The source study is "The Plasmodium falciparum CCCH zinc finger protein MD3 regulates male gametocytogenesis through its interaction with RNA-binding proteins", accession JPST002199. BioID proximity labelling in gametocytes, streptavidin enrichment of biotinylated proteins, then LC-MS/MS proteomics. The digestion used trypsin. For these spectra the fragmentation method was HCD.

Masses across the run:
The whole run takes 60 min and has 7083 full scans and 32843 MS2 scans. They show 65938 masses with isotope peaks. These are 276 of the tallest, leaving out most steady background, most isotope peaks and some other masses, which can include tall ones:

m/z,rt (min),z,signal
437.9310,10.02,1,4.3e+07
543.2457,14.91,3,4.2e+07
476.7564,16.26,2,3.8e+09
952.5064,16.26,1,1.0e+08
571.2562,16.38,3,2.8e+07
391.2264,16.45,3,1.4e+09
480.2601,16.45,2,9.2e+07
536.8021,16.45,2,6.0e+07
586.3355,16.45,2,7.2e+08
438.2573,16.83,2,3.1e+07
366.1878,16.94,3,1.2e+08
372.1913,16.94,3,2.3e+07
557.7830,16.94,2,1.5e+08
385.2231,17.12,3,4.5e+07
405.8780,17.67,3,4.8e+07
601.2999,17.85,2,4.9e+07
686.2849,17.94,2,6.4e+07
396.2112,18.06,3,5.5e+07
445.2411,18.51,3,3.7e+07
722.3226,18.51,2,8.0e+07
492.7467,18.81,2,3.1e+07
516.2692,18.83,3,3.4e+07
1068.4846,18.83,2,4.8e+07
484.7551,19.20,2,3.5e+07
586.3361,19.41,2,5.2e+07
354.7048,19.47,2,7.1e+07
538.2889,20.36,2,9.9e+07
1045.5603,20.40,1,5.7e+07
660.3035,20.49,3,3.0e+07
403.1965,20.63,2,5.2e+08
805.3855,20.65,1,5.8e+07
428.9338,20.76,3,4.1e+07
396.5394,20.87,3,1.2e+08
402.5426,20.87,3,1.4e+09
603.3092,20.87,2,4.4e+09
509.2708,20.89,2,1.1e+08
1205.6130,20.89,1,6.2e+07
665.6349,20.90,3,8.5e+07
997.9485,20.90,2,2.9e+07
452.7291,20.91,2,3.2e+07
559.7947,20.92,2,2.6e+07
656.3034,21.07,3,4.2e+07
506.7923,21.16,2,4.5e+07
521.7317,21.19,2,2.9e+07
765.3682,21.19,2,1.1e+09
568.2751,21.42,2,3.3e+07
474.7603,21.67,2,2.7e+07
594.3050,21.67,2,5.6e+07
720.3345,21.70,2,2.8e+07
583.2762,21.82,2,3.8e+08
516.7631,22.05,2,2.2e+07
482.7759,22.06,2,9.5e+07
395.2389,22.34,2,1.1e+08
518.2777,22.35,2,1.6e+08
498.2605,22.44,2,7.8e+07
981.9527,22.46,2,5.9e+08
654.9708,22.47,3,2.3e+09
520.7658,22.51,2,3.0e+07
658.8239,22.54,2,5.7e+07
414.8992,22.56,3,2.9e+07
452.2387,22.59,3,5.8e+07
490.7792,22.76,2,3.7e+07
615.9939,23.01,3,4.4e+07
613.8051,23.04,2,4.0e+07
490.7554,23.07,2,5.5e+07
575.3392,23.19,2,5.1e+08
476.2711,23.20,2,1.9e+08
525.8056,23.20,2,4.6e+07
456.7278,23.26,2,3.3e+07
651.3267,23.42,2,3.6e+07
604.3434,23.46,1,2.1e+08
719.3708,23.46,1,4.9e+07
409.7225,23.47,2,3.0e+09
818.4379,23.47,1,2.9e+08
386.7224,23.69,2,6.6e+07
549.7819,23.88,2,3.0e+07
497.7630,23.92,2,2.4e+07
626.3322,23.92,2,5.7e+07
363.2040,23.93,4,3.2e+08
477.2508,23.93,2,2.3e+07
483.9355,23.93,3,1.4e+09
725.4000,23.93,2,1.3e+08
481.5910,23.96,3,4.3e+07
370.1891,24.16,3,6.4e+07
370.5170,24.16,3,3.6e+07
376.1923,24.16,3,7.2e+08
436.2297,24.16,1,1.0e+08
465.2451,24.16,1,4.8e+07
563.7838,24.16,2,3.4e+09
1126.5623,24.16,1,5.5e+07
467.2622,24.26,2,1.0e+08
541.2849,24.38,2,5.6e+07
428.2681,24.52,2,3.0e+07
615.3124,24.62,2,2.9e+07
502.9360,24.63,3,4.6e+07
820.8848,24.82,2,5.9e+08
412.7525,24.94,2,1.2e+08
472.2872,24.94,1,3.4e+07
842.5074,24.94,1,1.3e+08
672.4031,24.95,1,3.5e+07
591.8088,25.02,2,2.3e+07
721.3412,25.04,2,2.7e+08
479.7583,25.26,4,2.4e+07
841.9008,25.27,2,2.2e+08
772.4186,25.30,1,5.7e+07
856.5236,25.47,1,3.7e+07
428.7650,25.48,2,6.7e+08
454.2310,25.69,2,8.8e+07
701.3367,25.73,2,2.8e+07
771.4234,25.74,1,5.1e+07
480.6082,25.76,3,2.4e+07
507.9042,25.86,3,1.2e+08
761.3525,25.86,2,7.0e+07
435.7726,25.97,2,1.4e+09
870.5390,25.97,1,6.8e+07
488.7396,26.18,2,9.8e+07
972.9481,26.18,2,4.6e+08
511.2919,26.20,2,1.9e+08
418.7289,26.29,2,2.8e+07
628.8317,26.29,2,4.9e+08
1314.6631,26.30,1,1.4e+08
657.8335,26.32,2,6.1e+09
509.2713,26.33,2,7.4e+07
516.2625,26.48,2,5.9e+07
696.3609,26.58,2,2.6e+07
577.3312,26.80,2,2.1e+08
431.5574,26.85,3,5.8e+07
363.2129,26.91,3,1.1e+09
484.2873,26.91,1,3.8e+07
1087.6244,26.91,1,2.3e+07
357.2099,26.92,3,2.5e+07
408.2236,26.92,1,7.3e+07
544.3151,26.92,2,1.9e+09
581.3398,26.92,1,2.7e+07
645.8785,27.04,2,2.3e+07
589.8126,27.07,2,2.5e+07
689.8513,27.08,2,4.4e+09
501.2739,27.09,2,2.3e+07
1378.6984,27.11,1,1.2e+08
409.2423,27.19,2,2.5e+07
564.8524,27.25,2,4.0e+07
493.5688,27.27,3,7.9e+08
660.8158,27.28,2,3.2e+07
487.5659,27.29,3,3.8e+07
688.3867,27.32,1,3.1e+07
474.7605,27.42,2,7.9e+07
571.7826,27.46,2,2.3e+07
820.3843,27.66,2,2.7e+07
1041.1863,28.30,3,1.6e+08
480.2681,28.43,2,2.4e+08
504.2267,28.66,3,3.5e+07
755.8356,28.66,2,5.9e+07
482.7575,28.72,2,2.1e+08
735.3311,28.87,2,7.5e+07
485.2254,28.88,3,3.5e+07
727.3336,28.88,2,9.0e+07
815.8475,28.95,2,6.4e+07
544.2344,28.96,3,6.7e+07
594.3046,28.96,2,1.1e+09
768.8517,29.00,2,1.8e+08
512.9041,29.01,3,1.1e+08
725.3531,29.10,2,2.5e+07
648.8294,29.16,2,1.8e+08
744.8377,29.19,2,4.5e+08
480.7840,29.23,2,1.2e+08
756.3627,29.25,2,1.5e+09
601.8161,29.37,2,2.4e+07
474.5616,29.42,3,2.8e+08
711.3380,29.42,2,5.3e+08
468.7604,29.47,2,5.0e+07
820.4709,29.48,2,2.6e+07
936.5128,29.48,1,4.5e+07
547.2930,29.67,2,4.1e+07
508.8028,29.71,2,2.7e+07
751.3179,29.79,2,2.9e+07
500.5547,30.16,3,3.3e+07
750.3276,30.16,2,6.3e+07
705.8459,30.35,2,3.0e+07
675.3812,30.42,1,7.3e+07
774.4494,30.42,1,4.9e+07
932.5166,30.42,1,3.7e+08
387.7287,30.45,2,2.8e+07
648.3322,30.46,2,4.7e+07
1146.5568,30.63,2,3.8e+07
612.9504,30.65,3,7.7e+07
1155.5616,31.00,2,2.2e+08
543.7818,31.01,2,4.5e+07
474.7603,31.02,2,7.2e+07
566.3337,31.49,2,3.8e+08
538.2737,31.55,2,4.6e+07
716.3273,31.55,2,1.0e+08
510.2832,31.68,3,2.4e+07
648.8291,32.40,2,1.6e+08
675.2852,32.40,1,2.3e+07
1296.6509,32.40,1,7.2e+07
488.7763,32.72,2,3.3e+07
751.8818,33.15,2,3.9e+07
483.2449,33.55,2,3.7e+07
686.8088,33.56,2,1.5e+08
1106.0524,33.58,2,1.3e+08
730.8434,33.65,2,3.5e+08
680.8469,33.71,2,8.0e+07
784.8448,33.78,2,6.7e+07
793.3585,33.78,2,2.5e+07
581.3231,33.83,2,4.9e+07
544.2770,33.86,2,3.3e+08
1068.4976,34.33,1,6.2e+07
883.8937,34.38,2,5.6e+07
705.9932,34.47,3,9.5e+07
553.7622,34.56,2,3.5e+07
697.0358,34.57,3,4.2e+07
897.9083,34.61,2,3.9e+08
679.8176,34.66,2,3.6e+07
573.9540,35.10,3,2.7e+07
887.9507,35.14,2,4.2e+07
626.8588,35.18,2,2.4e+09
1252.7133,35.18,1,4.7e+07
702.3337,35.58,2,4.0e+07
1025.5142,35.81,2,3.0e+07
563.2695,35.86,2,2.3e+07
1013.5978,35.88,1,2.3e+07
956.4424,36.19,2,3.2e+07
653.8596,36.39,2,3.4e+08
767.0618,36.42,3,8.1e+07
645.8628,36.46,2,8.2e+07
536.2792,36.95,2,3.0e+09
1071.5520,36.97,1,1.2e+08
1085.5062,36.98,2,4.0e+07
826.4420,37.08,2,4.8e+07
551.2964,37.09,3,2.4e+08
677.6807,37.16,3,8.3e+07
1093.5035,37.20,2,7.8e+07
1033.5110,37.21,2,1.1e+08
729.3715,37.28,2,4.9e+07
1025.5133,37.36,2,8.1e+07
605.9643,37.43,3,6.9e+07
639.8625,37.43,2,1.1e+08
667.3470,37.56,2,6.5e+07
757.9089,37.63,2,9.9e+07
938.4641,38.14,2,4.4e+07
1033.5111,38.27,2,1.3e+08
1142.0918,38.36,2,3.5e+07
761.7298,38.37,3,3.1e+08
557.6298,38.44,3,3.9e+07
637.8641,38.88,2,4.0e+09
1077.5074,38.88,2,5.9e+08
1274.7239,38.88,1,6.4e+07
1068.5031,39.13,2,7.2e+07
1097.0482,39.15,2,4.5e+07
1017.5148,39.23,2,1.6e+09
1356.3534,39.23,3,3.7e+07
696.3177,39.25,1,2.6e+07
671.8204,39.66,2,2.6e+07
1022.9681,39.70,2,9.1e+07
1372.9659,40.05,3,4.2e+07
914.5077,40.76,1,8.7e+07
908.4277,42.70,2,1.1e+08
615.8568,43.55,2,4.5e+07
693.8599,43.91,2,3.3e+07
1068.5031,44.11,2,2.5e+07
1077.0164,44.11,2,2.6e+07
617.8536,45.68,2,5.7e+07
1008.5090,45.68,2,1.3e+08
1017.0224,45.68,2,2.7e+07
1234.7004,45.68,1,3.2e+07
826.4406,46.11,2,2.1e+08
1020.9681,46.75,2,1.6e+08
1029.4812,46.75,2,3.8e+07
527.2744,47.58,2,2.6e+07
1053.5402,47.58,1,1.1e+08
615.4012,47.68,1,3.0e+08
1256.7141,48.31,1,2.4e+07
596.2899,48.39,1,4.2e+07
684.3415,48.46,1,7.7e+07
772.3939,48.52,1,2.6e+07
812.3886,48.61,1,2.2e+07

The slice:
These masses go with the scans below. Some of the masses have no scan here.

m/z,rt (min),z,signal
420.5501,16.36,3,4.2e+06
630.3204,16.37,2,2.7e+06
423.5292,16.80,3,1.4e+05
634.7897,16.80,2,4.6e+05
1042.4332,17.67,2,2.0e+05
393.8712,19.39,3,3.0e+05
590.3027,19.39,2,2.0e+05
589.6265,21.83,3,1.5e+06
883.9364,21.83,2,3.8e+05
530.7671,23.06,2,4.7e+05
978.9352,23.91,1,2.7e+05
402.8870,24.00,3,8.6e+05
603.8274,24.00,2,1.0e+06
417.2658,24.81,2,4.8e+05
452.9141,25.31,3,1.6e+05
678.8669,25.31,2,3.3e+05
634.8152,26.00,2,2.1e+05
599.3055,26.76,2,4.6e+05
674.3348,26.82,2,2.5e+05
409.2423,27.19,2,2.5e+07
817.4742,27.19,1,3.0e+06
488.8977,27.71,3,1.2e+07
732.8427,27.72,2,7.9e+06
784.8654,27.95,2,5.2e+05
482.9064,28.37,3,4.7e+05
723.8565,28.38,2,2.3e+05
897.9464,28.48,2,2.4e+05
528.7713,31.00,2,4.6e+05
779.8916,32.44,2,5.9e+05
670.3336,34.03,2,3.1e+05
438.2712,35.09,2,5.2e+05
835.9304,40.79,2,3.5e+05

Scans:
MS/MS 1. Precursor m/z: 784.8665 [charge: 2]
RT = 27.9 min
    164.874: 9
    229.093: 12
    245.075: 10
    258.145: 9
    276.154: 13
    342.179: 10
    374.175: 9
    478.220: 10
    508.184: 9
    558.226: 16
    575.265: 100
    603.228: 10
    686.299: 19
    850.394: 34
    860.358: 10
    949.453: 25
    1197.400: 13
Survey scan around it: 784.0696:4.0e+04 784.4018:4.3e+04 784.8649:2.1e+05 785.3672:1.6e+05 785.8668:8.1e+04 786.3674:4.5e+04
Possible identities:
#1 YDNNLVFQPSDEK (prob. 0.90)
Assignments: 575.27 is y5, 850.39 is y7, 949.45 is y8, 686.30 is y6-NH3, 276.15 is y2, 229.09 is NN internal, 342.18 is NNL internal, 478.22 is y4, 245.08 is DE internal, 258.15 is y2-H2O

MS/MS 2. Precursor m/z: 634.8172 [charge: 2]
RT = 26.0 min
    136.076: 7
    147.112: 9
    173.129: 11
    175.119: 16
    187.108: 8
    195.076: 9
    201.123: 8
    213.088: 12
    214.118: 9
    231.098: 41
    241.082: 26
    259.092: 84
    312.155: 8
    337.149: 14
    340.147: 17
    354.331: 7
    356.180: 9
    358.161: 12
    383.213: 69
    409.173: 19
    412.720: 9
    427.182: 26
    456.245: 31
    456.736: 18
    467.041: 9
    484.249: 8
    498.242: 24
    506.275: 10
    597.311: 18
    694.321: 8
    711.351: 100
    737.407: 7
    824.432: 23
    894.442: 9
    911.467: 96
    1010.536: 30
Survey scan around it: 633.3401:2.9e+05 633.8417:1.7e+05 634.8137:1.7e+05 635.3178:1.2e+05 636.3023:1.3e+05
Possible identities:
#1 EEVSINVDHAR (prob. 0.99)
Assignments: 711.35 is y6, 911.47 is y8, 259.09 is b2, 383.21 is y3, 231.10 is a2, 456.25 is y8++, 1010.54 is y9, 427.18 is b4-H2O, 241.08 is b2-H2O, 498.24 is y4, 824.43 is y7, 597.31 is y5, 340.15 is b3-H2O, 175.12 is y1, 358.16 is b3, 173.13 is SI-CO internal, 412.72 is y7++, 214.12 is NV internal, 894.44 is y8-NH3, 356.18 is y6++, 187.11 is VS internal, 694.32 is y6-NH3, 201.12 is SI internal

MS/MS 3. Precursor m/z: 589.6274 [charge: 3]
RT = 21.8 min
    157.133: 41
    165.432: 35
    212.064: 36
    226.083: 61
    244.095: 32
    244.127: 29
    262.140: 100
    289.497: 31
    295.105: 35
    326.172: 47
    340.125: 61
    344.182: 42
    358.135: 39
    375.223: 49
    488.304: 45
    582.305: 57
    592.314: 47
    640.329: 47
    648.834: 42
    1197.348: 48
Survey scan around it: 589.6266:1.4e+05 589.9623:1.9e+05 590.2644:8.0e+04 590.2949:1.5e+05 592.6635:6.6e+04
Possible identities:
#1 ENNLNNENTHVIIDK (prob. 0.90)
Assignments: 262.14 is y2, 340.13 is b3-H2O, 226.08 is b2-H2O, 375.22 is y3, 640.33 is y11-NH3++, 488.30 is y4, 648.83 is y11++, 358.14 is b3, 244.10 is b2, 244.13 is y2-H2O

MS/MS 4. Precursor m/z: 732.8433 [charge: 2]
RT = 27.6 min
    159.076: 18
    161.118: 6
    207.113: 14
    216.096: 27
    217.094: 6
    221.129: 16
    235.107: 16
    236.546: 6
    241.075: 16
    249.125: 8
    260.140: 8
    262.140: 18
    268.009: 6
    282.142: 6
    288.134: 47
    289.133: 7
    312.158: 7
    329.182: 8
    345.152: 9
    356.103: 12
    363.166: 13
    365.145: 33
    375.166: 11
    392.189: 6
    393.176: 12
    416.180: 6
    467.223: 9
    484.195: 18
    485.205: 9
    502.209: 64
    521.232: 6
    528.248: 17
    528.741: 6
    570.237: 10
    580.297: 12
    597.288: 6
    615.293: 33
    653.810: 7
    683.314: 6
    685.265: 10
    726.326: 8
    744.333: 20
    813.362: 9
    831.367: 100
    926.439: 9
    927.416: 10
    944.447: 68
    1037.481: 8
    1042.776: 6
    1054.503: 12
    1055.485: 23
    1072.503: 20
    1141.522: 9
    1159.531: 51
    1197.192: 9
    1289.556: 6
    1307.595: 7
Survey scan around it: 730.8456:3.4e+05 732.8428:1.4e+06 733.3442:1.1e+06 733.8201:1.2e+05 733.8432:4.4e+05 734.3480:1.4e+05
Possible identities:
#1 GTFSQLSELHCDK (prob. 0.99)
Assignments: 831.37 is y7, 944.45 is y8, 502.21 is y4, 1159.53 is y10, 288.13 is b3-H2O, 365.15 is y3, 615.29 is y5, 216.10 is SQ internal, 1055.49 is y9-NH3, 744.33 is y6, 1072.50 is y9, 159.08 is b2, 262.14 is y2, 484.20 is y4-H2O, 528.25 is y9-NH3++, 235.11 is FS internal, 241.08 is HC internal, 221.13 is TF-CO internal, 207.11 is FS-CO internal, 363.17 is FSQ internal, 356.10 is HCD internal, 393.18 is b4, 1054.50 is y9-H2O, 375.17 is b4-H2O, 927.42 is y8-NH3, 345.15 is FSQ-H2O internal, 1141.52 is y10-H2O, 926.44 is y8-H2O, 813.36 is y7-H2O, 467.22 is SELH internal, 249.13 is TF internal, 329.18 is SQL internal, 726.33 is y6-H2O, 653.81 is y11++, 597.29 is y5-H2O, 521.23 is b5, 416.18 is y7++

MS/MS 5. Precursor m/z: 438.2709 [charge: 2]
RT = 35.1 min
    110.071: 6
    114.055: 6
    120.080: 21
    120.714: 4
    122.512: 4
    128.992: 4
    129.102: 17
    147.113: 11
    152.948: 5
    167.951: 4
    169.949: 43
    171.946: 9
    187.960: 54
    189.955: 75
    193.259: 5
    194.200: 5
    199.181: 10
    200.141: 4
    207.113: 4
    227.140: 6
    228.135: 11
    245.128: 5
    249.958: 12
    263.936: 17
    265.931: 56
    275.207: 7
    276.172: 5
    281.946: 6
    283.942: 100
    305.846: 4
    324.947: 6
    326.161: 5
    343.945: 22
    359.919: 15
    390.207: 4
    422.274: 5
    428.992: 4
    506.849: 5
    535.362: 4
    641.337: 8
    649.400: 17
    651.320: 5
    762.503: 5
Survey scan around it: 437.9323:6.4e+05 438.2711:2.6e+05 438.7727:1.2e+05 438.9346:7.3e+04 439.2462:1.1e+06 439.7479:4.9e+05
Possible identities:
#1 (+42.01)-ALNIFKK (prob. 0.85)
Assignments: 120.08 is immonium F, 649.40 is y5, 129.10 is y1-H2O, 147.11 is y1, 275.21 is y2, 227.14 is b2, 114.06 is b1, 422.27 is y3, 535.36 is y4

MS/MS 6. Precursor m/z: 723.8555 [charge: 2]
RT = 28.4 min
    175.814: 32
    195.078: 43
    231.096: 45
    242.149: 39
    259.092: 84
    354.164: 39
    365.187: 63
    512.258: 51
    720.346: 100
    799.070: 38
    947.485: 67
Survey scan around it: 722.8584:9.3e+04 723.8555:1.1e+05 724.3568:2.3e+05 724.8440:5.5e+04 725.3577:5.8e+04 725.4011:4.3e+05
Possible identities:
#1 EELQNIHAFSMK (prob. 0.90)
Assignments: 720.35 is y6, 259.09 is b2, 947.49 is y8, 365.19 is y3, 512.26 is y4, 231.10 is a2, 242.15 is LQ internal, 354.16 is b3-H2O

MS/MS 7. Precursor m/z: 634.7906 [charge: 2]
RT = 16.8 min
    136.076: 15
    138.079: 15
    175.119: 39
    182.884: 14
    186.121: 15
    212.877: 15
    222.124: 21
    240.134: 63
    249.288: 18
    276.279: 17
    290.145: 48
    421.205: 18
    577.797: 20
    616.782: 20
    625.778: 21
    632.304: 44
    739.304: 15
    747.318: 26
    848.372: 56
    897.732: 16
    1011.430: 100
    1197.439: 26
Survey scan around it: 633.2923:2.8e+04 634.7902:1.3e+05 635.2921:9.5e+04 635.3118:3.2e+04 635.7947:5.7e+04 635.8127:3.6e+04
Possible identities:
#1 EKYTDNLDDR (prob. 0.99)
Assignments: 1011.43 is y8, 240.13 is b2-H2O, 848.37 is y7, 290.15 is y2, 632.30 is y5, 175.12 is y1, 747.32 is y6, 625.78 is prec-H2O++, 421.21 is b3, 136.08 is immonium Y

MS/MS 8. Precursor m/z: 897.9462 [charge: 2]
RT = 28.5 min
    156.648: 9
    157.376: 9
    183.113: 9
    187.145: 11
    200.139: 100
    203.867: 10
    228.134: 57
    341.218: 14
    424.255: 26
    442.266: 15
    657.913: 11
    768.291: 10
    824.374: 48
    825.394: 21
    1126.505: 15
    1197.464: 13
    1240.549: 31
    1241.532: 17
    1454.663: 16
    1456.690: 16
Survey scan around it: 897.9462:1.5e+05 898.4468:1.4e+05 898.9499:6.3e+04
Possible identities:
#1 NILTINSNTPNSTYDK (prob. 0.90)
Assignments: 200.14 is a2, 228.13 is b2, 824.37 is y7, 1240.55 is y11, 424.26 is b4-H2O, 1454.66 is y13, 442.27 is b4, 1126.51 is y10, 341.22 is b3

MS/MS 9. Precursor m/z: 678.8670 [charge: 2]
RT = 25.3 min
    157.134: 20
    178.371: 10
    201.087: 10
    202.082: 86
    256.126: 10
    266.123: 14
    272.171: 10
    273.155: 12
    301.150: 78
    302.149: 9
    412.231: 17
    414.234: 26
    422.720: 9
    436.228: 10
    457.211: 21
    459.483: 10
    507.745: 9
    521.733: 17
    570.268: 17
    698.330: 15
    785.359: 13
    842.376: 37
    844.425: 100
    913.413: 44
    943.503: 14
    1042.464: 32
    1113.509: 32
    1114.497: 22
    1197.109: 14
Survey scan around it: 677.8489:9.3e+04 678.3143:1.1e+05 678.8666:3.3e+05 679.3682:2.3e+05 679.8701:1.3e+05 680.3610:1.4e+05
Possible identities:
#1 SNVLVPSTFHQK (prob. 0.90)
Assignments: 844.43 is y7, 202.08 is b2, 301.15 is b3, 414.23 is b4, 412.23 is y3, 570.27 is PSTFH internal, 698.33 is PSTFHQ internal, 943.50 is y8, 266.12 is HQ internal, 273.16 is a3, 422.72 is y7++

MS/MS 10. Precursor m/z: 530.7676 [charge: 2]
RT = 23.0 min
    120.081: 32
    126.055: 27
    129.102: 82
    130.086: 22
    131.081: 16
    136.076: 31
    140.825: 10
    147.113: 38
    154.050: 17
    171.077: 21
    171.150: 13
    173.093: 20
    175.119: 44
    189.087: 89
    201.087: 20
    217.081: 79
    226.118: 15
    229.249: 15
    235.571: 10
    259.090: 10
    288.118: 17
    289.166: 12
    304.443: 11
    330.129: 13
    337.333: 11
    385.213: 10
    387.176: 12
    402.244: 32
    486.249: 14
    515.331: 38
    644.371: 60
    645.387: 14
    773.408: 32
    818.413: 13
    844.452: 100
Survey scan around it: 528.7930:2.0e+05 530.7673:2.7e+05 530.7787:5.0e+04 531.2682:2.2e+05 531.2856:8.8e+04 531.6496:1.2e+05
Possible identities:
#1 SEAEEILNR (prob. 0.99)
Assignments: 844.45 is y7, 189.09 is a2, 217.08 is b2, 644.37 is y5, 175.12 is y1, 515.33 is y4, 402.24 is y3, 773.41 is y6, 201.09 is EA internal, 173.09 is EA-CO internal, 288.12 is b3, 330.13 is EAE internal, 289.17 is y2, 259.09 is EE internal, 385.21 is y3-NH3

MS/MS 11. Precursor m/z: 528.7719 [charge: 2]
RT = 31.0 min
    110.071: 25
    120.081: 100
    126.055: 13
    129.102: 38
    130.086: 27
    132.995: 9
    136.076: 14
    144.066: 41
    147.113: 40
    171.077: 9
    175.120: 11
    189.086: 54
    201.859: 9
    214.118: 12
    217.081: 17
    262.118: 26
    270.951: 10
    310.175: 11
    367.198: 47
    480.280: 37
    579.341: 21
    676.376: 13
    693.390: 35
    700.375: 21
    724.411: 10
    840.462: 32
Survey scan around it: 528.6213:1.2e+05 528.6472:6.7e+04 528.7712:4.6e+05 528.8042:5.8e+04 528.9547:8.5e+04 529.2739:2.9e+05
Possible identities:
#1 DTFNVIGYK (prob. 0.99)
Assignments: 120.08 is immonium F, 189.09 is a2, 367.20 is y3, 147.11 is y1, 129.10 is y1-H2O, 480.28 is y4, 693.39 is y6, 840.46 is y7, 130.09 is y1-NH3, 262.12 is FN internal, 579.34 is y5, 217.08 is b2, 136.08 is immonium Y, 214.12 is NV internal, 310.18 is y2

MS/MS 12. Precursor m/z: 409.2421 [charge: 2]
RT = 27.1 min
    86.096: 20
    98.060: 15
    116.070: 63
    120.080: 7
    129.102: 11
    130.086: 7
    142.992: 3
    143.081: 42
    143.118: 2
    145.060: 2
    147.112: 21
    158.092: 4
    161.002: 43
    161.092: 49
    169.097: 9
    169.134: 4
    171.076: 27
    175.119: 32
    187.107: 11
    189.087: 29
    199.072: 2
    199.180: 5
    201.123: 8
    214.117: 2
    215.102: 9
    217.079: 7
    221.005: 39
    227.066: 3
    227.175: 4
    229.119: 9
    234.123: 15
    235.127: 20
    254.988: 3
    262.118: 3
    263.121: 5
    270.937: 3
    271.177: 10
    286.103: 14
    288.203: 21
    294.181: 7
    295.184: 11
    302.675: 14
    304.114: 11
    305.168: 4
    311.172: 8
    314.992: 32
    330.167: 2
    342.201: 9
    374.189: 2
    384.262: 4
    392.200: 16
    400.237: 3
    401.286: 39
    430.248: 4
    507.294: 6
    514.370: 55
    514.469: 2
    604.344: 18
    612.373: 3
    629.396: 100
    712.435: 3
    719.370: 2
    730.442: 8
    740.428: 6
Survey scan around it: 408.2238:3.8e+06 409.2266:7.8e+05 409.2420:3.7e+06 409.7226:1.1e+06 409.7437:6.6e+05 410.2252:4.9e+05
Possible identities:
#1 STDLLIR (prob. 0.98)
Assignments: 629.40 is y5, 514.37 is y4, 161.09 is a2, 401.29 is y3, 175.12 is y1, 189.09 is b2, 171.08 is b2-H2O, 288.20 is y2, 86.10 is immonium L/I, 286.10 is b3-H2O, 304.11 is b3, 271.18 is y2-NH3, 342.20 is DLL internal, 229.12 is DL internal, 201.12 is DL-CO internal, 730.44 is y6, 199.18 is LL-CO internal, 227.18 is LL internal, 384.26 is y3-NH3, 158.09 is y1-NH3, 400.24 is prec-H2O++, 612.37 is y5-NH3, 712.44 is y6-H2O, 330.17 is TDL internal

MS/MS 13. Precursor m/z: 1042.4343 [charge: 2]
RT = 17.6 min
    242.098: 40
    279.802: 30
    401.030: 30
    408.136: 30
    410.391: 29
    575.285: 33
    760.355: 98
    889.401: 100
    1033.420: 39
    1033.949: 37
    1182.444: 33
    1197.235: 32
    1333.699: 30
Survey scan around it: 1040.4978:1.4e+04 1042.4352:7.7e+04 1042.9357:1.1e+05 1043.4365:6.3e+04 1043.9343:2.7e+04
Possible identities:
#1 QMNNSYEDNVEGQNGQEK (prob. 0.60)
Assignments: 889.40 is y8, 760.36 is y7, 242.10 is b2-H2O, 1033.42 is prec-H2O++, 575.29 is y5

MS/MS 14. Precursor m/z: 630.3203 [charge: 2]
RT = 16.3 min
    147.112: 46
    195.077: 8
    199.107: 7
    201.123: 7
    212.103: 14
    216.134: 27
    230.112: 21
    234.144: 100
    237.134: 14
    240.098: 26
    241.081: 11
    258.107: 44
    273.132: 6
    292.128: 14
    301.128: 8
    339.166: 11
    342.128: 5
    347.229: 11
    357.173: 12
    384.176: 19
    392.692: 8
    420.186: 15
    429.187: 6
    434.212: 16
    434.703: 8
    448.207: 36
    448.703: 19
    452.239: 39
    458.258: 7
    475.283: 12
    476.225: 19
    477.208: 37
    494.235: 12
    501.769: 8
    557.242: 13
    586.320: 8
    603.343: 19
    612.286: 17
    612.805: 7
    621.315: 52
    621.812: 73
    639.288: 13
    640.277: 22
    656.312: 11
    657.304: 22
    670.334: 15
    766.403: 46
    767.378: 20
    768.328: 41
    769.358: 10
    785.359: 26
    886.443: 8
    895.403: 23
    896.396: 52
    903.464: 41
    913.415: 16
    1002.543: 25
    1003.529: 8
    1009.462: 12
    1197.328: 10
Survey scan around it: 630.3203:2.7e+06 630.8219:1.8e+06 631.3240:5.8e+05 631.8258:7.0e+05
Possible identities:
#1 QEVHYQQISK (prob. 0.99)
Assignments: 234.14 is y2, 621.81 is prec-NH3++, 896.40 is b7-NH3, 621.32 is prec-H2O++, 766.40 is y6, 147.11 is y1, 258.11 is b2, 903.46 is y7, 768.33 is b6-NH3, 452.24 is y7++, 477.21 is b4-NH3, 448.21 is b7-H2O++, 216.13 is y2-H2O, 240.10 is b2-H2O, 785.36 is b6, 1002.54 is y8, 895.40 is b7-H2O, 640.28 is b5-NH3, 657.30 is b5, 230.11 is a2, 603.34 is y5, 476.23 is b4-H2O, 448.70 is b7-NH3++, 384.18 is b6-H2O++, 913.42 is b7, 420.19 is YQQ internal, 292.13 is YQ internal, 237.13 is VH internal, 557.24 is HYQQ internal, 639.29 is b5-H2O, 475.28 is y4, 494.24 is b4, 1009.46 is b8-NH3, 357.17 is b3, 339.17 is b3-H2O, 347.23 is y3, 241.08 is b2-NH3, 501.77 is y8++, 301.13 is HY internal, 586.32 is y5-NH3, 886.44 is y7-NH3, 201.12 is IS internal, 458.26 is y4-NH3, 429.19 is HYQ internal, 273.13 is HY-CO internal

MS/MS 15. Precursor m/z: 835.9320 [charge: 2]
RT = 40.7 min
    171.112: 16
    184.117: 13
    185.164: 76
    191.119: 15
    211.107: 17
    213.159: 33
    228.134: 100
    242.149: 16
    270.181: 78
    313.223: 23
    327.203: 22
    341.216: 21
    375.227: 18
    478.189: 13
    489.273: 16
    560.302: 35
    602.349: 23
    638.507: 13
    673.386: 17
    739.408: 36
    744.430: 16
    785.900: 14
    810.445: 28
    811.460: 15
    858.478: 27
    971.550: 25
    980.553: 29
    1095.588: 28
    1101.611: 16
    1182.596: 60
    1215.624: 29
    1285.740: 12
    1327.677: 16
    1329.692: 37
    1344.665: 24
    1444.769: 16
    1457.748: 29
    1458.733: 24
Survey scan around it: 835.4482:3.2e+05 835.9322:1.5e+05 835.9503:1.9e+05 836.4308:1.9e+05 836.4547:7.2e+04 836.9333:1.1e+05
Possible identities:
#1 INVEDELNALGQLDK (prob. 0.99)
Assignments: 228.13 is b2, 560.30 is y5, 1215.62 is y11, 858.48 is y8, 971.55 is y9, 1344.67 is y12, 327.20 is b3, 375.23 is y3, 673.39 is y6, 211.11 is b2-NH3, 744.43 is y7, 242.15 is ALG internal

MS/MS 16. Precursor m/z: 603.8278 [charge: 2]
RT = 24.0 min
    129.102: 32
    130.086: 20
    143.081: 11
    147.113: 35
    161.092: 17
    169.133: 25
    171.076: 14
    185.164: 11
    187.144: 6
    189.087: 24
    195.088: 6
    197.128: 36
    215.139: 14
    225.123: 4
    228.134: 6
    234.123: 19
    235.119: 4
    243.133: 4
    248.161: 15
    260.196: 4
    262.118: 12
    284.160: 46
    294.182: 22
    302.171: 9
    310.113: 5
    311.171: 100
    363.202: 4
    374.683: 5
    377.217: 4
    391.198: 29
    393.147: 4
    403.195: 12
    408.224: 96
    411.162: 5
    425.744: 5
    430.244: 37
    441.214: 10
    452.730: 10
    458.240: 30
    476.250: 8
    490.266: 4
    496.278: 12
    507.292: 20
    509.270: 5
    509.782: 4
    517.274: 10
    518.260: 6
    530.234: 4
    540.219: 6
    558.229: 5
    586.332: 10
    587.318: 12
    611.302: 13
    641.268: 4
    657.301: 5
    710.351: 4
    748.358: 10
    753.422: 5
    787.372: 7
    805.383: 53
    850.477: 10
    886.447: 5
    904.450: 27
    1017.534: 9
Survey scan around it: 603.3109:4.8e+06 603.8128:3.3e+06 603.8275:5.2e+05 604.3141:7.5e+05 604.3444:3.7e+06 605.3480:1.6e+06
Possible identities:
#1 ELNPHLNELK (prob. 0.90)
Assignments: 147.11 is y1, 129.10 is y1-H2O, 130.09 is y1-NH3, 215.14 is a2, 850.48 is y7, 425.74 is y7++, 753.42 is y6, 260.20 is y2, 243.13 is b2, 377.22 is y6++, 225.12 is b2-H2O

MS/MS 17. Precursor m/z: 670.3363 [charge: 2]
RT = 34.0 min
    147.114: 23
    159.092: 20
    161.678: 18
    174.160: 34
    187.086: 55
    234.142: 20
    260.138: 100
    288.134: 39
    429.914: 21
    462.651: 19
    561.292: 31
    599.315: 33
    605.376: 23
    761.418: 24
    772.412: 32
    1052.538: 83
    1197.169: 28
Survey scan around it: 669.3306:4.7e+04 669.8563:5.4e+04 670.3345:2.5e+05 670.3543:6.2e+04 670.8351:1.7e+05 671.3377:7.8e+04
Possible identities:
#1 TWGSFSLNVNSK (prob. 0.90)
Assignments: 260.14 is a2, 1052.54 is y10, 288.13 is b2, 561.29 is y5, 761.42 is y7, 147.11 is y1, 159.09 is immonium W, 234.14 is y2

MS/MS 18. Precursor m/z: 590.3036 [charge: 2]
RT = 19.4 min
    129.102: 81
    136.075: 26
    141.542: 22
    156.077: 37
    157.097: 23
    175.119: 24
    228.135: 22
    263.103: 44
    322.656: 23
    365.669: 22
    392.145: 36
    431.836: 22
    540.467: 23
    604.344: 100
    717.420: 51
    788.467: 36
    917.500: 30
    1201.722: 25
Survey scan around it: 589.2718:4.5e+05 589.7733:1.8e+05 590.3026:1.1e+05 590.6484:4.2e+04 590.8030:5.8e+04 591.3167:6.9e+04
Possible identities:
#1 FDEAIAETKR (prob. 0.99)
Assignments: 604.34 is y5, 717.42 is y6, 263.10 is b2, 788.47 is y7, 392.15 is b3, 917.50 is y8, 175.12 is y1

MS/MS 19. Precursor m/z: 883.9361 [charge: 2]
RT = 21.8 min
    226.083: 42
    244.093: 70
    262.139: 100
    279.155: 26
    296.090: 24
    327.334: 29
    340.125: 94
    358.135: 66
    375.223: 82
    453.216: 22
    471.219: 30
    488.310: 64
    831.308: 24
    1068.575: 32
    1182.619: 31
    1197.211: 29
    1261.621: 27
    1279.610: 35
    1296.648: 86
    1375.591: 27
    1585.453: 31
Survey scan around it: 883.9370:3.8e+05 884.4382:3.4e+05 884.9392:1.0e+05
The same neutral mass as scan 3, at another charge and at about the same time. The peaks in common include scan 3's b2, b3, y2, y3 and y4.
Possible identities:
#1 ENNLNNENTHVIIDK (prob. 0.99)
Assignments: 262.14 is y2, 340.13 is b3-H2O, 1296.65 is y11, 375.22 is y3, 244.09 is b2, 358.14 is b3, 488.31 is y4, 226.08 is b2-H2O, 1068.58 is y9, 1182.62 is y10, 471.22 is b4

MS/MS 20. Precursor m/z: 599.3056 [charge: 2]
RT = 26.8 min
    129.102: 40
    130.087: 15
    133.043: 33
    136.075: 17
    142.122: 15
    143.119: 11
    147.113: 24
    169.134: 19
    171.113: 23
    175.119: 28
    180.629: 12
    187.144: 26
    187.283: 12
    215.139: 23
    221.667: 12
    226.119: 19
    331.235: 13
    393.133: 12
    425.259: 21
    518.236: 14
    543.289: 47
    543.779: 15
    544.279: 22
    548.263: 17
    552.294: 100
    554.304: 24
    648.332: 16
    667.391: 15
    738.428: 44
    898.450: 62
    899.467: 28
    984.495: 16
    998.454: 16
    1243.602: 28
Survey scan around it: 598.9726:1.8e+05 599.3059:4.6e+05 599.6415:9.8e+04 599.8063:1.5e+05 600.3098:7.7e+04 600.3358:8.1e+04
Possible identities:
#1 EGIC(+57.02)ALEHIR (prob. 0.99)
Assignments: 898.45 is y7, 738.43 is y6, 133.04 is immonium C(cam), 175.12 is y1, 554.30 is y4, 425.26 is y3, 667.39 is y5

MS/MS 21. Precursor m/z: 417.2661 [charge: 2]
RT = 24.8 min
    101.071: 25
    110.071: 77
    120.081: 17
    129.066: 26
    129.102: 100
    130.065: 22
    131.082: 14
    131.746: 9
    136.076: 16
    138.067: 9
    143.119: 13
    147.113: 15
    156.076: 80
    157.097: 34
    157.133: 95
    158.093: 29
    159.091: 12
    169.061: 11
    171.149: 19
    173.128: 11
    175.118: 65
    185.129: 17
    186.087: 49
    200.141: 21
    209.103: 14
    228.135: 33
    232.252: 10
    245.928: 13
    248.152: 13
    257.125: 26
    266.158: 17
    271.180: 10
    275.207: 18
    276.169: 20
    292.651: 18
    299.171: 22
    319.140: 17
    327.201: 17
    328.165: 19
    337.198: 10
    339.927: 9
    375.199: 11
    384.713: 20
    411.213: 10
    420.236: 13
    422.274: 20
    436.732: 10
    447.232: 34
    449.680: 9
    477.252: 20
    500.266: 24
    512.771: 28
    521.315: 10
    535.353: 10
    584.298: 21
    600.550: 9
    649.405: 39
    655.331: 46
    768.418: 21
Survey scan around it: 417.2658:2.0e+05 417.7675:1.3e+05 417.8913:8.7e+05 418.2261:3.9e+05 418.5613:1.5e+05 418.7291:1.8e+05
Relative to scan 5, the neutral mass is about 42.01 Da lighter. The peaks in common include that scan's y1, y2, y3, y4 and y5. Moved by the same mass: that scan's b2 to 185.13.
Possible identities:
#1 ALNIFKK (prob. 0.90)
Assignments: 129.10 is y1-H2O, 157.13 is a2, 649.41 is y5, 299.17 is b3, 422.27 is y3, 275.21 is y2, 185.13 is b2, 120.08 is immonium F, 147.11 is y1, 271.18 is a3, 535.35 is y4

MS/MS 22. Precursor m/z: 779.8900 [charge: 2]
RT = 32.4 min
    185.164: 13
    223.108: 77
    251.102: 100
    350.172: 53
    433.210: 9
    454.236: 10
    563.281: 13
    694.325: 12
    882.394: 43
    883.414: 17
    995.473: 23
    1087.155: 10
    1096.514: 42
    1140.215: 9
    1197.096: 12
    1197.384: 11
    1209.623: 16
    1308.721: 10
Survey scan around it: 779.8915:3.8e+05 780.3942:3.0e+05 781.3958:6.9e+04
Possible identities:
#1 SYVITLTSMNNSTK (prob. 0.99)
Assignments: 251.10 is b2, 223.11 is a2, 350.17 is b3, 882.39 is y8, 1096.51 is y10, 995.47 is y9, 1209.62 is y11, 563.28 is y5, 694.33 is y6, 433.21 is LTSM internal

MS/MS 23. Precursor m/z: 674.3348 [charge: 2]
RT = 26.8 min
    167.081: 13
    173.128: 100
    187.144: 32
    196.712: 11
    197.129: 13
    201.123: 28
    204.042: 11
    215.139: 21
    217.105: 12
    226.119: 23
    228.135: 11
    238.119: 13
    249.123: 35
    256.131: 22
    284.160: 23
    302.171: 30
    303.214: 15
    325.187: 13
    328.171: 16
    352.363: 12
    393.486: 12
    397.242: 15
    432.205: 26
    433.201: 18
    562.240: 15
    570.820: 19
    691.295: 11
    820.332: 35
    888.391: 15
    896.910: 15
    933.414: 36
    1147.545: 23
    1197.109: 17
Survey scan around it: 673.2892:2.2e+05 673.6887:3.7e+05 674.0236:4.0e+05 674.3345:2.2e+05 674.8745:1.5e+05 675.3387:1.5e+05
Possible identities:
#1 SITLIEEENGDK (prob. 0.99)
Assignments: 173.13 is a2, 933.41 is y8, 820.33 is y7, 187.14 is IT-CO internal, 302.17 is b3, 201.12 is b2, 284.16 is b3-H2O, 1147.55 is y10, 215.14 is IT internal, 433.20 is y4, 562.24 is y5, 397.24 is b4-H2O, 197.13 is IT-H2O internal

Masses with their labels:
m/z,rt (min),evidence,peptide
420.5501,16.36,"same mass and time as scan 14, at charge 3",QEVHYQQISK
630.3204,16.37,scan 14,QEVHYQQISK
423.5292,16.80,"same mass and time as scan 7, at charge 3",EKYTDNLDDR
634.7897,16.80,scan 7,EKYTDNLDDR
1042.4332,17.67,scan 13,QMNNSYEDNVEGQNGQEK (uncertain)
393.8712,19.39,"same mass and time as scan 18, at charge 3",FDEAIAETKR
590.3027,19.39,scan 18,FDEAIAETKR
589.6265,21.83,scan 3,ENNLNNENTHVIIDK
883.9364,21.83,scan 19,ENNLNNENTHVIIDK
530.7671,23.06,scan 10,SEAEEILNR
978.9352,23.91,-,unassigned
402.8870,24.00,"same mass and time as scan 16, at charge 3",ELNPHLNELK
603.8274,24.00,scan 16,ELNPHLNELK
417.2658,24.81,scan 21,ALNIFKK
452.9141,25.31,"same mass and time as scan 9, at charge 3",SNVLVPSTFHQK
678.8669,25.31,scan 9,SNVLVPSTFHQK
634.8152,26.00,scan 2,EEVSINVDHAR
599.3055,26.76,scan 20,EGIC(+57.02)ALEHIR
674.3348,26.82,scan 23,SITLIEEENGDK
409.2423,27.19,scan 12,STDLLIR
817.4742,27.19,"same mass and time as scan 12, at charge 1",STDLLIR
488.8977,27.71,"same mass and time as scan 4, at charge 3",GTFSQLSELHCDK
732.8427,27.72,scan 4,GTFSQLSELHCDK
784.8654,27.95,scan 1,YDNNLVFQPSDEK
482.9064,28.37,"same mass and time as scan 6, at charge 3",EELQNIHAFSMK
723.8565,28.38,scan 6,EELQNIHAFSMK
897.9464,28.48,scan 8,NILTINSNTPNSTYDK
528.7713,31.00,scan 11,DTFNVIGYK
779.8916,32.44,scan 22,SYVITLTSMNNSTK
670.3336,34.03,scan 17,TWGSFSLNVNSK
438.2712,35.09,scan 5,(+42.01)-ALNIFKK
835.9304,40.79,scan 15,INVEDELNALGQLDK